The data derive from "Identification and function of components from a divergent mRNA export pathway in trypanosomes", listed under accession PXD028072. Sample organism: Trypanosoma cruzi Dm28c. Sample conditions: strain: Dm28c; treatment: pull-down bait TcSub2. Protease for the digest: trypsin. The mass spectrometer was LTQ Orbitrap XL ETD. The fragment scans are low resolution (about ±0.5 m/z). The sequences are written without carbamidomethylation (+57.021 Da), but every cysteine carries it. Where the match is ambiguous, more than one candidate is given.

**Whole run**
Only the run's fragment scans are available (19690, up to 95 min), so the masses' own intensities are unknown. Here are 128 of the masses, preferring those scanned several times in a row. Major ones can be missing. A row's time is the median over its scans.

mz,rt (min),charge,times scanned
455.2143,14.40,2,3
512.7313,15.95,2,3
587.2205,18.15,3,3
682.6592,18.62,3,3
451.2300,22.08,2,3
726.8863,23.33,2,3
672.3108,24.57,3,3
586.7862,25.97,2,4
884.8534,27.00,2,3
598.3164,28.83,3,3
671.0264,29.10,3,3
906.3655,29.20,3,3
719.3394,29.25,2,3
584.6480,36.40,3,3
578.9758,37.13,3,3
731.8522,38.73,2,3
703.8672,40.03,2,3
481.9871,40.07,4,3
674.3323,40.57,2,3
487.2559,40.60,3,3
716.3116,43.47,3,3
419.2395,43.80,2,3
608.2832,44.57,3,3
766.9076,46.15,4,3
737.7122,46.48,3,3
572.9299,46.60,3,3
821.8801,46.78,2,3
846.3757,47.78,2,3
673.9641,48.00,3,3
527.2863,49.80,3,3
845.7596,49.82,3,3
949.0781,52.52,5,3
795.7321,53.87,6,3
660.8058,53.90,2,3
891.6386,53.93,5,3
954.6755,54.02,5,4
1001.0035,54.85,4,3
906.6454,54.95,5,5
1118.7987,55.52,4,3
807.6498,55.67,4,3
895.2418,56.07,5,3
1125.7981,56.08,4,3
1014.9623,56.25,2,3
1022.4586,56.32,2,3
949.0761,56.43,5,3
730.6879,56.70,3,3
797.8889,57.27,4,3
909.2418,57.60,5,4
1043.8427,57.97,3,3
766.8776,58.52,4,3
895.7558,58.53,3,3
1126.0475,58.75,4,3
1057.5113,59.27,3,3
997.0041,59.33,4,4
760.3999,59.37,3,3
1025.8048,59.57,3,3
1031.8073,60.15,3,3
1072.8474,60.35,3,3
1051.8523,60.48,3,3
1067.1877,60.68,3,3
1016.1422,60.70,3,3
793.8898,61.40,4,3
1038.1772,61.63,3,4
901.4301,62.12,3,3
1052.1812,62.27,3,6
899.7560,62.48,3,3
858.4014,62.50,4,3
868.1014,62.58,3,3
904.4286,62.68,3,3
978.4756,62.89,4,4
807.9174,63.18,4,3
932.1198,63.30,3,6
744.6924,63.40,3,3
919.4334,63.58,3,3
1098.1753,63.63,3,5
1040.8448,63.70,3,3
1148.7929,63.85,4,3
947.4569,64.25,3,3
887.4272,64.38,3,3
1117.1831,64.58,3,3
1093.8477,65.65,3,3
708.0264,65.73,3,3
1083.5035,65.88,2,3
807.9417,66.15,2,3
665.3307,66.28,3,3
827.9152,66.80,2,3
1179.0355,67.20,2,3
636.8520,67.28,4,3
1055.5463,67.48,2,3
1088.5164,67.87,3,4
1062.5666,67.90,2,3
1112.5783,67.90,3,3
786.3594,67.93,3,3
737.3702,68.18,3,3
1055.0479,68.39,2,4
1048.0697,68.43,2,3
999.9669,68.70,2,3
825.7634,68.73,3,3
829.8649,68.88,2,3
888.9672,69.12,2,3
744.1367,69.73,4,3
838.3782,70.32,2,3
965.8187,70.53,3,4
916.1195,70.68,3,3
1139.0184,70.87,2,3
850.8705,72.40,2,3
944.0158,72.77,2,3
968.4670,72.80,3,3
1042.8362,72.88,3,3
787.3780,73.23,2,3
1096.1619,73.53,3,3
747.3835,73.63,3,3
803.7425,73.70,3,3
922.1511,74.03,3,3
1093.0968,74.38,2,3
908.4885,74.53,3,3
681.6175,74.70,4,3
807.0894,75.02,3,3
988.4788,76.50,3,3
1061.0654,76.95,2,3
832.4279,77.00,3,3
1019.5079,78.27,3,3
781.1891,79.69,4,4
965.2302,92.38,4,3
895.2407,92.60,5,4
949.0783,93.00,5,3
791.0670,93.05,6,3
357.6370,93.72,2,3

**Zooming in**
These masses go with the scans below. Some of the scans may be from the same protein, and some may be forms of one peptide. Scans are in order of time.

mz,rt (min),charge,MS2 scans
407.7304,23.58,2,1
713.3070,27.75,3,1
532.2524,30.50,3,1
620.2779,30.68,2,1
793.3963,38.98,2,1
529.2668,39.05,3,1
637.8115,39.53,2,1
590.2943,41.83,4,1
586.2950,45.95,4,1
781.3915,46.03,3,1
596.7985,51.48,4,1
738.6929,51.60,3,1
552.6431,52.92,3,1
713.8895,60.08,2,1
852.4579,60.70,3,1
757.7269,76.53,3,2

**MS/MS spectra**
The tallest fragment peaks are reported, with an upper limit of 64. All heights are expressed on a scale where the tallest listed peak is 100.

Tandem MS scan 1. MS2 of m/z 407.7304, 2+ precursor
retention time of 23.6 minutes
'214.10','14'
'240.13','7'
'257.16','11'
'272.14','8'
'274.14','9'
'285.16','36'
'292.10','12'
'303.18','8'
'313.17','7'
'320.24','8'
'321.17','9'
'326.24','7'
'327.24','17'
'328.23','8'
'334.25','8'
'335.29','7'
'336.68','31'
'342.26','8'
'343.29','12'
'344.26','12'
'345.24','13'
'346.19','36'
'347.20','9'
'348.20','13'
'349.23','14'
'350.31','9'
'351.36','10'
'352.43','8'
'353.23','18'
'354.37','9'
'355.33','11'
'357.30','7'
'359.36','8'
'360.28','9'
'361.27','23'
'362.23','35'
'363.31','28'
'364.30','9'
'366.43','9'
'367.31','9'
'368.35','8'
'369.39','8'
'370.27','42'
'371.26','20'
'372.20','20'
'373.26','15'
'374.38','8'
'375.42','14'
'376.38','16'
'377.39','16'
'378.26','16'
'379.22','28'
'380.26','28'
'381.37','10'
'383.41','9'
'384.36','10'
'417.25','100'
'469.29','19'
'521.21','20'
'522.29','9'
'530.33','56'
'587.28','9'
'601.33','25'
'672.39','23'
Candidates, best first:
  AAAALANGR, probability 99%
Source protein: Uncharacterized protein (TCDM_01567, V5BYJ2)
Assignments:
346.19,y3
417.25,y4
530.33,y5
601.33,y6
672.39,y7
336.68,y7++
214.10,b3
285.16,b4
469.29,b6
380.26,b5-H2O
381.37,b5-H2O isotope

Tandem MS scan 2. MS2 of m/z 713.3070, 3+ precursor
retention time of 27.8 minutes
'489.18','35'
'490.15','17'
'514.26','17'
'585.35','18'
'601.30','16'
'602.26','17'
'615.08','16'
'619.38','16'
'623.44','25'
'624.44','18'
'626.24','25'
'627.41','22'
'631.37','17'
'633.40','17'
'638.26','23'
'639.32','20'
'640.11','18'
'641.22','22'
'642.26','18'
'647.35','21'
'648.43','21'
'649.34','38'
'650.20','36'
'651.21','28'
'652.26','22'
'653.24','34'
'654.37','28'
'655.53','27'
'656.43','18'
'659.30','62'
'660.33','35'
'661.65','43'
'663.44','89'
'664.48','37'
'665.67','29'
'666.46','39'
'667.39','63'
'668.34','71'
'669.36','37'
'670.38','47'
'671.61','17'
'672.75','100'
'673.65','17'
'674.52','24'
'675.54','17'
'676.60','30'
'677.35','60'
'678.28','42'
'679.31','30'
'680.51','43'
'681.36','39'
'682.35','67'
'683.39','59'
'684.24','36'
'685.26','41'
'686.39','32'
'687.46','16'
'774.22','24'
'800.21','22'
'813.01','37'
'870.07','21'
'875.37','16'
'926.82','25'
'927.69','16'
Candidates, best first:
  GNNNNGSHPAGNETDGLCPGR, probability 99%
Source protein: Uncharacterized protein (TCDM_01567, V5BYJ2)
Assignments:
489.18,y4
602.26,y5
659.30,y6
774.22,y7
875.37,y8
672.75,y13++
813.01,y16++
870.07,y17++
926.82,y18++
514.26,b5
641.22,b7-NH3 or y6-H2O
660.33,y6 isotope

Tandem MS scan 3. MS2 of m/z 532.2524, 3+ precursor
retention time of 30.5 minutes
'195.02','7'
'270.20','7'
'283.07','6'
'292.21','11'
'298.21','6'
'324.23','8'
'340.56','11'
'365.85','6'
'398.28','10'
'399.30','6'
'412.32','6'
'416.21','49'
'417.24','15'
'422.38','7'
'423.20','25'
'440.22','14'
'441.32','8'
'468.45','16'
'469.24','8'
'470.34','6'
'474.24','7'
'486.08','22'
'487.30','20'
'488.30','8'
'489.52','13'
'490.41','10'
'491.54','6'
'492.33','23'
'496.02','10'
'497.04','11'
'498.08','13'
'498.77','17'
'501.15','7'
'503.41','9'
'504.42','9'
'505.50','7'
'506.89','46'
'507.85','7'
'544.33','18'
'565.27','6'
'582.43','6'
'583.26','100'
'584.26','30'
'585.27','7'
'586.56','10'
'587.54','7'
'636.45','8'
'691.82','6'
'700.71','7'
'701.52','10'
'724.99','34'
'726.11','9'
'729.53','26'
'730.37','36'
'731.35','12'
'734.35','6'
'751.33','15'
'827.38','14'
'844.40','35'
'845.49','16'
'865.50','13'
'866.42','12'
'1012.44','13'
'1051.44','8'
Candidates, best first:
  HGEVCPANWKPGDK, probability 99%
Source protein: thioredoxin-dependent peroxiredoxin (C3747_193g43, A0A2V2W0A9)
Assignments:
416.21,y4
544.33,y5
730.37,y6
365.85,y6++
844.40,y7
1012.44,y9
506.89,y9++
636.45,y11++
729.53,y13++
195.02,b2
324.23,b3
423.20,b4
583.26,b5
292.21,b5++
340.56,b6++
751.33,b7
865.50,b8
1051.44,b9
724.99,b13++
398.28,y4-H2O
827.38,y7-NH3
691.82,y12-H2O++
565.27,b5-H2O
417.24,y4 isotope
584.26,b5 isotope
731.35,y6 isotope
845.49,y7 isotope

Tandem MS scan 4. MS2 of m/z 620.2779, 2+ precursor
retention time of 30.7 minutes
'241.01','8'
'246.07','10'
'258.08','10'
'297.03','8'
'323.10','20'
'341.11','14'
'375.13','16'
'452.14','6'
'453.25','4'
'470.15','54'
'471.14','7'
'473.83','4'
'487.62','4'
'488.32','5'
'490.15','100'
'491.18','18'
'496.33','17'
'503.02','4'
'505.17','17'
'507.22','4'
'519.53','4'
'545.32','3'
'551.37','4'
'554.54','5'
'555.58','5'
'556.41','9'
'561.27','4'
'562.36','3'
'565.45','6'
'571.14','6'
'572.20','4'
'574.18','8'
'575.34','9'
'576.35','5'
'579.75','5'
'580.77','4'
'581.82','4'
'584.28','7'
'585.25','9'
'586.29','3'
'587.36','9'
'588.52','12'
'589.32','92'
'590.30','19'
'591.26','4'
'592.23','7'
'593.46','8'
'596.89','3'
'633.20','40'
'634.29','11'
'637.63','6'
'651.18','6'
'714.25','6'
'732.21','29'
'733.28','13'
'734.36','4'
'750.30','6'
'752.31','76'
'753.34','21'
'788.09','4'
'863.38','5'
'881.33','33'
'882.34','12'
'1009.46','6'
Candidates, best first:
  ETQEYVDEAR, probability 99%
Source protein: Uncharacterized protein (TCDM_01567, V5BYJ2)
Assignments:
246.07,y2
375.13,y3
490.15,y4
589.32,y5
752.31,y6
881.33,y7
1009.46,y8
505.17,y8++
651.18,b5
750.30,b6
571.14,y5-H2O
863.38,y7-H2O
496.33,y8-H2O++
341.11,b3-H2O
470.15,b4-H2O
633.20,b5-H2O
732.21,b6-H2O
491.18,y4 isotope
590.30,y5 isotope
634.29,b5-H2O isotope
753.34,y6 isotope
882.34,y7 isotope

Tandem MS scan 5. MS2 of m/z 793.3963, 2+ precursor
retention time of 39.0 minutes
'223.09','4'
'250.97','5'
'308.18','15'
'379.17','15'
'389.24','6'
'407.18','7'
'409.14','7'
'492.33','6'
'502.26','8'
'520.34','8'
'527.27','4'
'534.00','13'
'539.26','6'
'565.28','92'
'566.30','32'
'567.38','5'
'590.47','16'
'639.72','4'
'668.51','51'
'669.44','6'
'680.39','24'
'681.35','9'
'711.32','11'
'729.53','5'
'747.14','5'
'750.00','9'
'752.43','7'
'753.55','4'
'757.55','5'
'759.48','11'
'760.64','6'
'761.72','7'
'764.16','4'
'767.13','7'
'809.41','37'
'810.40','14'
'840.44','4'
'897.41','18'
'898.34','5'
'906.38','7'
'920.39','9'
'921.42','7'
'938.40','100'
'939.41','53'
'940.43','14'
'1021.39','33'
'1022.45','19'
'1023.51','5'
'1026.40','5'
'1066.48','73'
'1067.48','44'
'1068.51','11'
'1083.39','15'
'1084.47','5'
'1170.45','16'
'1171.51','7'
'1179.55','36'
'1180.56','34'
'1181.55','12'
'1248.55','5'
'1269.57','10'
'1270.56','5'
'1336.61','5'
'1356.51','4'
Candidates, best first:
  SYGVLKEEDGVAYR, probability 99%
Source protein: thioredoxin-dependent peroxiredoxin (C3747_193g43, A0A2V2W0A9)
Assignments:
409.14,y3
565.28,y5
680.39,y6
809.41,y7
938.40,y8
1066.48,y9
534.00,y9++
1179.55,y10
590.47,y10++
639.72,y11++
668.51,y12++
750.00,y13++
250.97,b2
308.18,b3
407.18,b4
520.34,b5
906.38,b8
1021.39,b9
1248.55,b12
920.39,y8-H2O
389.24,b4-H2O
502.26,b5-H2O
759.48,b7-H2O
223.09,a2
379.17,a4
492.33,a5
566.30,y5 isotope
681.35,y6 isotope
760.64,b7-H2O isotope
810.40,y7 isotope
939.41,y8 isotope
1022.45,b9 isotope
1067.48,y9 isotope
1180.56,y10 isotope

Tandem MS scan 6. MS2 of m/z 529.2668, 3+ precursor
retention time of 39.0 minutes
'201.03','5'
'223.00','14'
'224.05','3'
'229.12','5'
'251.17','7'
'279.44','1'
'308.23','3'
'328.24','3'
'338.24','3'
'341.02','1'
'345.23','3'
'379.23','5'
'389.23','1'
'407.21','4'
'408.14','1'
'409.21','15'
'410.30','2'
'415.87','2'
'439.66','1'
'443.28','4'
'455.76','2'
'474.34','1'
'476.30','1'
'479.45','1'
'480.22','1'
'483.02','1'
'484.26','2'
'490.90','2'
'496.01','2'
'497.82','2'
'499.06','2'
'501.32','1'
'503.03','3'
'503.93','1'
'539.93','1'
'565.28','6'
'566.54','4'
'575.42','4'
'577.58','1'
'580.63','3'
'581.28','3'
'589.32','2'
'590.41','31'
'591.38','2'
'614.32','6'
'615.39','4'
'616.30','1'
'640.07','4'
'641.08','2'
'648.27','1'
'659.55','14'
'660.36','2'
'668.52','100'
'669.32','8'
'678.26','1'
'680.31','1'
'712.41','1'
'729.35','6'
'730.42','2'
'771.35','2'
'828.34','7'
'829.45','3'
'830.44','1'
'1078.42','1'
Same neutral mass as scan 5, in a different charge state and at about the same time. Recurring here: scan 5's b2, b3, b4, y3, y5, y10++, y11++ and y12++.
Candidates, best first:
  SYGVLKEEDGVAYR, probability 99%
Source protein: thioredoxin-dependent peroxiredoxin (C3747_193g43, A0A2V2W0A9)
Assignments:
338.24,y2
409.21,y3
565.28,y5
590.41,y10++
640.07,y11++
668.52,y12++
251.17,b2
308.23,b3
407.21,b4
659.55,y12-H2O++
223.00,a2
379.23,a4
408.14,b4 isotope
410.30,y3 isotope

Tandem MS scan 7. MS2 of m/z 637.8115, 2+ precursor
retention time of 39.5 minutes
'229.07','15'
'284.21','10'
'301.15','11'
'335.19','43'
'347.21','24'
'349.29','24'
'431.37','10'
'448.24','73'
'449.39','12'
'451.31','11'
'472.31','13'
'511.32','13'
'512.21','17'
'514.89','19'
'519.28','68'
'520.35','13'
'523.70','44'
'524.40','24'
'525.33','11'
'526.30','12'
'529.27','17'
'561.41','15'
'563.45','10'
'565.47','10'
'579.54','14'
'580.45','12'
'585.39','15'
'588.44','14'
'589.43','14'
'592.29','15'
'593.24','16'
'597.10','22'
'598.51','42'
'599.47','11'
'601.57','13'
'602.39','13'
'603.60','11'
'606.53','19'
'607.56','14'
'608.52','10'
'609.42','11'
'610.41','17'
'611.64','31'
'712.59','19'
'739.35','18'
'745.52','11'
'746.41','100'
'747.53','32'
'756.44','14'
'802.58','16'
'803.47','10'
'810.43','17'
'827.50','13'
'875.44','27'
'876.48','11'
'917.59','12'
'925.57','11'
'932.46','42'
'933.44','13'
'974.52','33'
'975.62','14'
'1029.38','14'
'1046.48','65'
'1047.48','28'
Candidates, best first:
  VENGELNALCR, probability 99%
Source protein: Uncharacterized protein (TCDM_01567, V5BYJ2)
Assignments:
335.19,y2
448.24,y3
519.28,y4
746.41,y6
875.44,y7
932.46,y8
1046.48,y9
523.70,y9++
588.44,y10++
229.07,b2
529.27,b5
756.44,b7
827.50,b8
511.32,b5-H2O
512.21,b5-NH3
739.35,b7-NH3
449.39,y3 isotope
520.35,y4 isotope
747.53,y6 isotope
876.48,y7 isotope
933.44,y8 isotope
1047.48,y9 isotope

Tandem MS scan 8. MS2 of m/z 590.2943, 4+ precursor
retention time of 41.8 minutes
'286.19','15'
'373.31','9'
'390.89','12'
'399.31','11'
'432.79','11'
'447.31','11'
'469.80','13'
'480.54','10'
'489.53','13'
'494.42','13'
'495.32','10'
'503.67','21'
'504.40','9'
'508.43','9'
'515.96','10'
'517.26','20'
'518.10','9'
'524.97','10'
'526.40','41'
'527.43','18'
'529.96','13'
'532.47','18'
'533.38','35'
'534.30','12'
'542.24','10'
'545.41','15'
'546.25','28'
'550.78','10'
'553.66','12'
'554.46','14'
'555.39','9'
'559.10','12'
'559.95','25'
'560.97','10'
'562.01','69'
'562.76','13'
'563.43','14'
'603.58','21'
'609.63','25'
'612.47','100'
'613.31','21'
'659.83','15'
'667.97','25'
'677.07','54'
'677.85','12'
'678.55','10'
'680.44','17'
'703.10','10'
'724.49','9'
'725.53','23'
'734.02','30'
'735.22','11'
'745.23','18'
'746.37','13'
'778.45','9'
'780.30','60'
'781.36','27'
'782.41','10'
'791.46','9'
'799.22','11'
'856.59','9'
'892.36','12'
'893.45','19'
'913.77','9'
Candidates, best first:
  LNHPAPDFNETALM[Oxidation]PNGTFKK, probability 90%
Source protein: thioredoxin-dependent peroxiredoxin (C3747_193g43, A0A2V2W0A9)
Assignments:
791.46,y7
526.40,y9++
562.01,y10++
612.47,y11++
677.07,y12++
734.02,y13++
913.77,y16++
533.38,b5
745.23,b7
373.31,b7++
892.36,b8
534.30,b5 isotope

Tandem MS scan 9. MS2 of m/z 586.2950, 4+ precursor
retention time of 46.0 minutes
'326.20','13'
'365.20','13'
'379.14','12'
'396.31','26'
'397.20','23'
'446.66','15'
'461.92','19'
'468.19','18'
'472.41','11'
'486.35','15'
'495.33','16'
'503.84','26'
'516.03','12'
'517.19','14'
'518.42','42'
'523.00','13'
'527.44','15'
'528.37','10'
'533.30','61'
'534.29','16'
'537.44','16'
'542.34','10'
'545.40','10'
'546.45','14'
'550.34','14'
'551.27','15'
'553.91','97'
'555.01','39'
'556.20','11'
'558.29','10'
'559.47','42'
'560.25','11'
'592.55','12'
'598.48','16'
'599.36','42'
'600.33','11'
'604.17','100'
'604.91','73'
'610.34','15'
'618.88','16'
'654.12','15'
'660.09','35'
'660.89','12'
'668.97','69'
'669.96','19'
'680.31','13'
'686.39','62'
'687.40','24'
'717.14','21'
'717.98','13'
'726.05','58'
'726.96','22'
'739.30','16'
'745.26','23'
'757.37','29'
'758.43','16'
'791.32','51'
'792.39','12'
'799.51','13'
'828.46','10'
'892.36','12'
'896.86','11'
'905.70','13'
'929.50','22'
Relative to scan 8, the neutral mass is about 16.00 Da lighter. Shared peaks include that scan's b7, b8 and y7. Shifted by that mass, divided by the ion's charge: that scan's y9++ to 518.42, y10++ to 553.91, y12++ to 668.97, y13++ to 726.05, y16++ to 905.70.
Candidates, best first:
  LNHPAPDFNETALMPNGTFKK, probability 99%
Source protein: thioredoxin-dependent peroxiredoxin (C3747_193g43, A0A2V2W0A9)
Assignments:
791.32,y7
518.42,y9++
553.91,y10++
668.97,y12++
726.05,y13++
799.51,y14++
905.70,y16++
365.20,b3
745.26,b7
892.36,b8
503.84,b9++
618.88,b11++
533.30,b5 or y14+++
604.17,y11++ or y16+++
792.39,y7 isotope

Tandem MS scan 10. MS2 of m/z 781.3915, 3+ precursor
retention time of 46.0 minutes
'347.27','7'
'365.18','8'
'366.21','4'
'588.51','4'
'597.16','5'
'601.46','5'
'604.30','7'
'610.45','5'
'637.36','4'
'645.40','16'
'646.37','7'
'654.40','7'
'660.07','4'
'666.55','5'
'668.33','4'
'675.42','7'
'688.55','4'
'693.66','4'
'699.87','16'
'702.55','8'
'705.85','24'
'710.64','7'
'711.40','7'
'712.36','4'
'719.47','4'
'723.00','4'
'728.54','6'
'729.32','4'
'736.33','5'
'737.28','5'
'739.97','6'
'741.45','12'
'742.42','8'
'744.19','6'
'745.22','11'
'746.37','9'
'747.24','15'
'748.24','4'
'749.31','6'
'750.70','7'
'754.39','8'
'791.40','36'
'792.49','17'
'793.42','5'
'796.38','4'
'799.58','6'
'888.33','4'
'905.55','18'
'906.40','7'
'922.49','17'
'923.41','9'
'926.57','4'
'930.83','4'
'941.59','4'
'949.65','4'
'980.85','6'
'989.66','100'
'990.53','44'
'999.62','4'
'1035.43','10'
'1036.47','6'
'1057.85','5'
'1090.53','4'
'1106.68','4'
Same neutral mass as scan 9, in a different charge state and at about the same time. Shared peaks include that scan's b3, b7, y7 and y16++.
Candidates, best first:
  LNHPAPDFNETALMPNGTFKK, probability 99%
Source protein: thioredoxin-dependent peroxiredoxin (C3747_193g43, A0A2V2W0A9)
Assignments:
791.40,y7
922.49,y8
1035.43,y9
905.55,y16++
989.66,y18++
705.85,y19+++
365.18,b3
745.22,b7
645.40,b12-H2O++
792.49,y7 isotope
923.41,y8 isotope
1036.47,y9 isotope

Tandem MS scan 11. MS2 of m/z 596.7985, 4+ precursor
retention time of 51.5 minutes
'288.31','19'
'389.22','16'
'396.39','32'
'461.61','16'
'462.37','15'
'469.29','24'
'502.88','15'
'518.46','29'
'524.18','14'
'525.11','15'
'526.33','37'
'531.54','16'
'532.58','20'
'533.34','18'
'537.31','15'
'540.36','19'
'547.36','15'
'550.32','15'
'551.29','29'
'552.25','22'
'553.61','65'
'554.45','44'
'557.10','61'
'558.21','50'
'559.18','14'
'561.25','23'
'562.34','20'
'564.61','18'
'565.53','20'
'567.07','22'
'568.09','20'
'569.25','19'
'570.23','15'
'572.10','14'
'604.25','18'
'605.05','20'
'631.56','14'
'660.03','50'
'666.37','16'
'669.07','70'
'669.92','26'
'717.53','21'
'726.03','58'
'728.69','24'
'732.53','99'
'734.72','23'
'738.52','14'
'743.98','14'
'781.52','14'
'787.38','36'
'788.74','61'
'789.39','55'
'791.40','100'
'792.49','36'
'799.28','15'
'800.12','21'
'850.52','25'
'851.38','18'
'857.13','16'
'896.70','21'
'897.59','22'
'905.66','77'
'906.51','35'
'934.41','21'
Relative to scan 10, this peptide measures about 42.01 Da heavier. Shared peaks include scan 10's y7 and y16++. Moved by the same mass: that scan's b7 to 787.38.
Candidates, best first:
  [Acetyl]-LNHPAPDFNETALMPNGTFKK, probability 70%
  other, probability 30%
Source protein: thioredoxin-dependent peroxiredoxin (C3747_193g43, A0A2V2W0A9), if the peptide is right
Assignments:
791.40,y7
396.39,y7++
518.46,y9++
553.61,y10++
669.07,y12++
726.03,y13++
857.13,y15++
905.66,y16++
288.31,b5++
787.38,b7
934.41,b8
389.22,b3-H2O
604.25,y11++ or y16+++
660.03,y18+++ or y12-H2O++
792.49,y7 isotope

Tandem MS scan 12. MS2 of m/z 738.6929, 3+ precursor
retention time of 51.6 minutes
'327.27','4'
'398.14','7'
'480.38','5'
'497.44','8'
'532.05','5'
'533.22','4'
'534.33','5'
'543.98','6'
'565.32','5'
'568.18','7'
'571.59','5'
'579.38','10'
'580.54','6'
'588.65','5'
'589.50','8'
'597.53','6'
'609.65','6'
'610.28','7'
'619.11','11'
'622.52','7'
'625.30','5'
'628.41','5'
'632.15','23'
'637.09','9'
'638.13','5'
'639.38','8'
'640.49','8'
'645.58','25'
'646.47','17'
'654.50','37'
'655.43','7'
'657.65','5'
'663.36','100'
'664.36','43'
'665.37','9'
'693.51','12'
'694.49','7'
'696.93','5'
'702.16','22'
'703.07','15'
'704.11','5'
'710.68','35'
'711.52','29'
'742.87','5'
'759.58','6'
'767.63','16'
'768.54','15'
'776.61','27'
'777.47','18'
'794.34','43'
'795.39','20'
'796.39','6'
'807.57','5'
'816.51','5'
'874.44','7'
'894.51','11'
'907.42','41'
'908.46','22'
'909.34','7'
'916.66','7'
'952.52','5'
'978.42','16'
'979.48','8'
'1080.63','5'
Against scan 10, the neutral mass is about 128.10 Da lighter. Moved by the same mass: that scan's y7 to 663.36 (y6 here), y8 to 794.34 (y7 here), y9 to 907.42 (y8 here).
Candidates, best first:
  LNHPAPDFNETALMPNGTFK, probability 90%
Source protein: thioredoxin-dependent peroxiredoxin (C3747_193g43, A0A2V2W0A9)
Assignments:
663.36,y6
794.34,y7
907.42,y8
978.42,y9
568.18,b10++
619.11,b11++
654.50,b12++
710.68,b13++
776.61,b14++
874.44,b8-H2O
664.36,y6 isotope
795.39,y7 isotope
908.46,y8 isotope
979.48,y9 isotope

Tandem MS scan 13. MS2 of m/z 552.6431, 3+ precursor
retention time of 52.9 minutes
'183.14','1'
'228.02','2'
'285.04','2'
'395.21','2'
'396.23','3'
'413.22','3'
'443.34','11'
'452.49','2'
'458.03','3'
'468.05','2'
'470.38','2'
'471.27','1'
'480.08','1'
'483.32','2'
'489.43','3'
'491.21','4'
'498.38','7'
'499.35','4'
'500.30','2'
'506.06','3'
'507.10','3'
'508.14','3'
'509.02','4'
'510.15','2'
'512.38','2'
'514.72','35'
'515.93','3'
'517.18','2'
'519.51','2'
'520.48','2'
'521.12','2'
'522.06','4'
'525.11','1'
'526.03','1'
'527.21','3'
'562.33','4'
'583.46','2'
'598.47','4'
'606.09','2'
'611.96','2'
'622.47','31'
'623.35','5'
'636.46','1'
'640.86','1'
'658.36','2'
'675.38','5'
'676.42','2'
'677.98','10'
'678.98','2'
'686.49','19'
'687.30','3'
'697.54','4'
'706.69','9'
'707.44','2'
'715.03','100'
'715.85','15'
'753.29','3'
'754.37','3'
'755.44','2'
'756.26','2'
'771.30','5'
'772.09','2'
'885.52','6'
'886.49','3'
Candidates, best first:
  GGLGQMNIPILADKTK, probability 99%
Source protein: thioredoxin-dependent peroxiredoxin (C3747_193g43, A0A2V2W0A9)
Assignments:
562.33,y5
675.38,y6
885.52,y8
443.34,y8++
622.47,y11++
686.49,y12++
715.03,y13++
514.72,y14+++
413.22,b5
706.69,y13-NH3++
396.23,b5-NH3
527.21,b6-NH3
676.42,y6 isotope
886.49,y8 isotope

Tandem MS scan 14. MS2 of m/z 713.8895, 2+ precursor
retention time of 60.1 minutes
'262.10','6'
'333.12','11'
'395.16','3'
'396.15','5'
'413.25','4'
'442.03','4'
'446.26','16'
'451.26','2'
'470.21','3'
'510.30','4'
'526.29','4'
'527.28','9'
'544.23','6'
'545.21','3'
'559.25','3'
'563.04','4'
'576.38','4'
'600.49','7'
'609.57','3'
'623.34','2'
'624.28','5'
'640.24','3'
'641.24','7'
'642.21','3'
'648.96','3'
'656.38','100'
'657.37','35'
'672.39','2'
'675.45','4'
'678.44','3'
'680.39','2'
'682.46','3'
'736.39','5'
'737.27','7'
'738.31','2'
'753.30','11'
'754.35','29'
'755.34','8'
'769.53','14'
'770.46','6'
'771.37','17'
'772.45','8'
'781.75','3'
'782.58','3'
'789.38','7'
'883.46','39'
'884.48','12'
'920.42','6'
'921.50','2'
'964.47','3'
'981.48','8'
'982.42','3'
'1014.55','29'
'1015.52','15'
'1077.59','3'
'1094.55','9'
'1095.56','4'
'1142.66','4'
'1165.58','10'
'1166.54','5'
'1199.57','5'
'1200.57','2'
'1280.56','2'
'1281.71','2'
Against scan 13, the neutral mass is about 229.14 Da lighter. Shared peaks include that scan's b5. Shifted by that mass: scan 13's y5 to 333.12 (y3 here), y6 to 446.26 (y4 here), y8 to 656.38 (y6 here).
Candidates, best first:
  GGLGQMNIPILADK, probability 99%
Source protein: thioredoxin-dependent peroxiredoxin (C3747_193g43, A0A2V2W0A9)
Assignments:
262.10,y2
333.12,y3
446.26,y4
559.25,y5
656.38,y6
769.53,y7
883.46,y8
1014.55,y9
1142.66,y10
1199.57,y11
413.25,b5
544.23,b6
771.37,b8
981.48,b10
1094.55,b11
1165.58,b12
1280.56,b13
395.16,b5-H2O
396.15,b5-NH3
526.29,b6-H2O
527.28,b6-NH3
640.24,b7-H2O
641.24,b7-NH3
753.30,b8-H2O
754.35,b8-NH3
964.47,b10-NH3
1077.59,b11-NH3
545.21,b6 isotope
642.21,b7-NH3 isotope
657.37,y6 isotope
755.34,b8-NH3 isotope
770.46,y7 isotope
772.45,b8 isotope
884.48,y8 isotope
982.42,b10 isotope
1015.52,y9 isotope
1095.56,b11 isotope
1166.54,b12 isotope
1200.57,y11 isotope
1281.71,b13 isotope

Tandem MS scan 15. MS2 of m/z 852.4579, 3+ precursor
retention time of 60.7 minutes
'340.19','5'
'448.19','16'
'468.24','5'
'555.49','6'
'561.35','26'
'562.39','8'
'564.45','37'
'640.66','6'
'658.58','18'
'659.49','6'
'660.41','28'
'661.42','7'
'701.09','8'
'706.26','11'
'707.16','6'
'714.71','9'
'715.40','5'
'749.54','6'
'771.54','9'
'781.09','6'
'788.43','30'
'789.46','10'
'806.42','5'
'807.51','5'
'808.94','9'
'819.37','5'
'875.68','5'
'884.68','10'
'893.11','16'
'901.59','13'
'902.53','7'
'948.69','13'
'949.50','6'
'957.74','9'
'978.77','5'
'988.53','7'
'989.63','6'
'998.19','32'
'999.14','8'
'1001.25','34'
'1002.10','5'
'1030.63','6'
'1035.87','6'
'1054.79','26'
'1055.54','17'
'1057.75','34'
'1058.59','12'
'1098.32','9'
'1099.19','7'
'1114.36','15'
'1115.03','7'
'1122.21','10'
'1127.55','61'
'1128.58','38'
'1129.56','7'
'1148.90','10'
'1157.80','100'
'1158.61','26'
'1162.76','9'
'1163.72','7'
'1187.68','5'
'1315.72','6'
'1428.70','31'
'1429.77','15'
Candidates, best first:
  IQSILSETGEKELPELQVLSEGR, probability 99%
Source protein: Uncharacterized protein (TCDM_01567, V5BYJ2)
Assignments:
448.19,y4
561.35,y5
660.41,y6
788.43,y7
901.59,y8
1030.63,y9
1127.55,y10
564.45,y10++
749.54,y13++
893.11,y16++
957.74,y17++
1001.25,y18++
1057.75,y19++
1114.36,y20++
1157.80,y21++
555.49,b5
771.54,b7
1315.72,b12
658.58,b12++
1428.70,b13
714.71,b13++
884.68,b16++
998.19,b18++
1054.79,b19++
1098.32,b20++
1162.76,b21++
875.68,b16-H2O++
948.69,b17++ or y17-H2O++
562.39,y5 isotope
661.42,y6 isotope
789.46,y7 isotope
902.53,y8 isotope
1128.58,y10 isotope
1429.77,b13 isotope

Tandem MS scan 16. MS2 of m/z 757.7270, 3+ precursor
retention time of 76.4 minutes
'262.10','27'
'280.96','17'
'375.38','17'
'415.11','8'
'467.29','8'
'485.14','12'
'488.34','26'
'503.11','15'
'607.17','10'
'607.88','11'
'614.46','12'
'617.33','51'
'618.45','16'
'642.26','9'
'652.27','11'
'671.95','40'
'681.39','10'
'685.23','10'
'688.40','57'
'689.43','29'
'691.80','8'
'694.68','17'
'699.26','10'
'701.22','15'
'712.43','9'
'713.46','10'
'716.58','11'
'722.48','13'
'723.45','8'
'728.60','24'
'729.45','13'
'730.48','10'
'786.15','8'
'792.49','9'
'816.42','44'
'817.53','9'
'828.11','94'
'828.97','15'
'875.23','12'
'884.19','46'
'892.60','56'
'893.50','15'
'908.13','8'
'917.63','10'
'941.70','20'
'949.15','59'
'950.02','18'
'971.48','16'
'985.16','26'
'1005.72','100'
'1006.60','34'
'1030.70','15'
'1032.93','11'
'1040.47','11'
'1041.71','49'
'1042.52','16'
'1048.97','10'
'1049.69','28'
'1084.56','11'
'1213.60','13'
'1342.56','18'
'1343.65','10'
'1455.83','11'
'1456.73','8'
Candidates, best first:
  [Acetyl]-M[Oxidation]LSDPVNRLEELQAELLSR, probability 99%
Source protein: Uncharacterized protein (TCDM_01567, V5BYJ2)
Assignments:
262.10,y2
488.34,y4
617.33,y5
688.40,y6
816.42,y7
786.15,y13++
884.19,y15++
941.70,y16++
985.16,y17++
1041.71,y18++
701.22,b6
971.48,b8
1084.56,b9
1213.60,b10
607.17,b10++
1342.56,b11
671.95,b11++
1455.83,b12
728.60,b12++
792.49,b13++
828.11,b14++
892.60,b15++
949.15,b16++
1005.72,b17++
1048.97,b18++
618.45,y5 isotope
689.43,y6 isotope
817.53,y7 isotope
1343.65,b11 isotope

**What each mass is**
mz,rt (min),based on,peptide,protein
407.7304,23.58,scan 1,AAAALANGR,Uncharacterized protein (V5BYJ2)
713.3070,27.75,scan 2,GNNNNGSHPAGNETDGLCPGR,Uncharacterized protein (V5BYJ2)
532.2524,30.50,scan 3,HGEVCPANWKPGDK,thioredoxin-dependent peroxiredoxin (A0A2V2W0A9)
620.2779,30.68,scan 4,ETQEYVDEAR,Uncharacterized protein (V5BYJ2)
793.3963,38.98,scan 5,SYGVLKEEDGVAYR,thioredoxin-dependent peroxiredoxin (A0A2V2W0A9)
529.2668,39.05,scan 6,SYGVLKEEDGVAYR,thioredoxin-dependent peroxiredoxin (A0A2V2W0A9)
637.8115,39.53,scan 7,VENGELNALCR,Uncharacterized protein (V5BYJ2)
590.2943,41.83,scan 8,LNHPAPDFNETALM[Oxidation]PNGTFKK,thioredoxin-dependent peroxiredoxin (A0A2V2W0A9)
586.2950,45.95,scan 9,LNHPAPDFNETALMPNGTFKK,thioredoxin-dependent peroxiredoxin (A0A2V2W0A9)
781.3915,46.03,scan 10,LNHPAPDFNETALMPNGTFKK,thioredoxin-dependent peroxiredoxin (A0A2V2W0A9)
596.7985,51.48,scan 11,[Acetyl]-LNHPAPDFNETALMPNGTFKK (uncertain),"thioredoxin-dependent peroxiredoxin (A0A2V2W0A9), if the peptide is right"
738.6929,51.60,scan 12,LNHPAPDFNETALMPNGTFK,thioredoxin-dependent peroxiredoxin (A0A2V2W0A9)
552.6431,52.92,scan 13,GGLGQMNIPILADKTK,thioredoxin-dependent peroxiredoxin (A0A2V2W0A9)
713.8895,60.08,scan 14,GGLGQMNIPILADK,thioredoxin-dependent peroxiredoxin (A0A2V2W0A9)
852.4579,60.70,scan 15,IQSILSETGEKELPELQVLSEGR,Uncharacterized protein (V5BYJ2)
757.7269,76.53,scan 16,[Acetyl]-M[Oxidation]LSDPVNRLEELQAELLSR,Uncharacterized protein (V5BYJ2)

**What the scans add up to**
- Scans 1, 2, 4, 7, 15 and 16: 6 peptides of Uncharacterized protein (TCDM_01567, V5BYJ2). These scans cover residues 1-19, 27-49, 161-171, 186-195 and 299-328 of its 333 residues.
- Scans 3, 5, 6, 8, 9, 10, 12, 13 and 14: 6 peptides of thioredoxin-dependent peroxiredoxin (C3747_193g43, A0A2V2W0A9). These scans cover residues 8-28, 95-110, 115-128 and 169-182 of its 199 residues. Scan 11 may belong here too.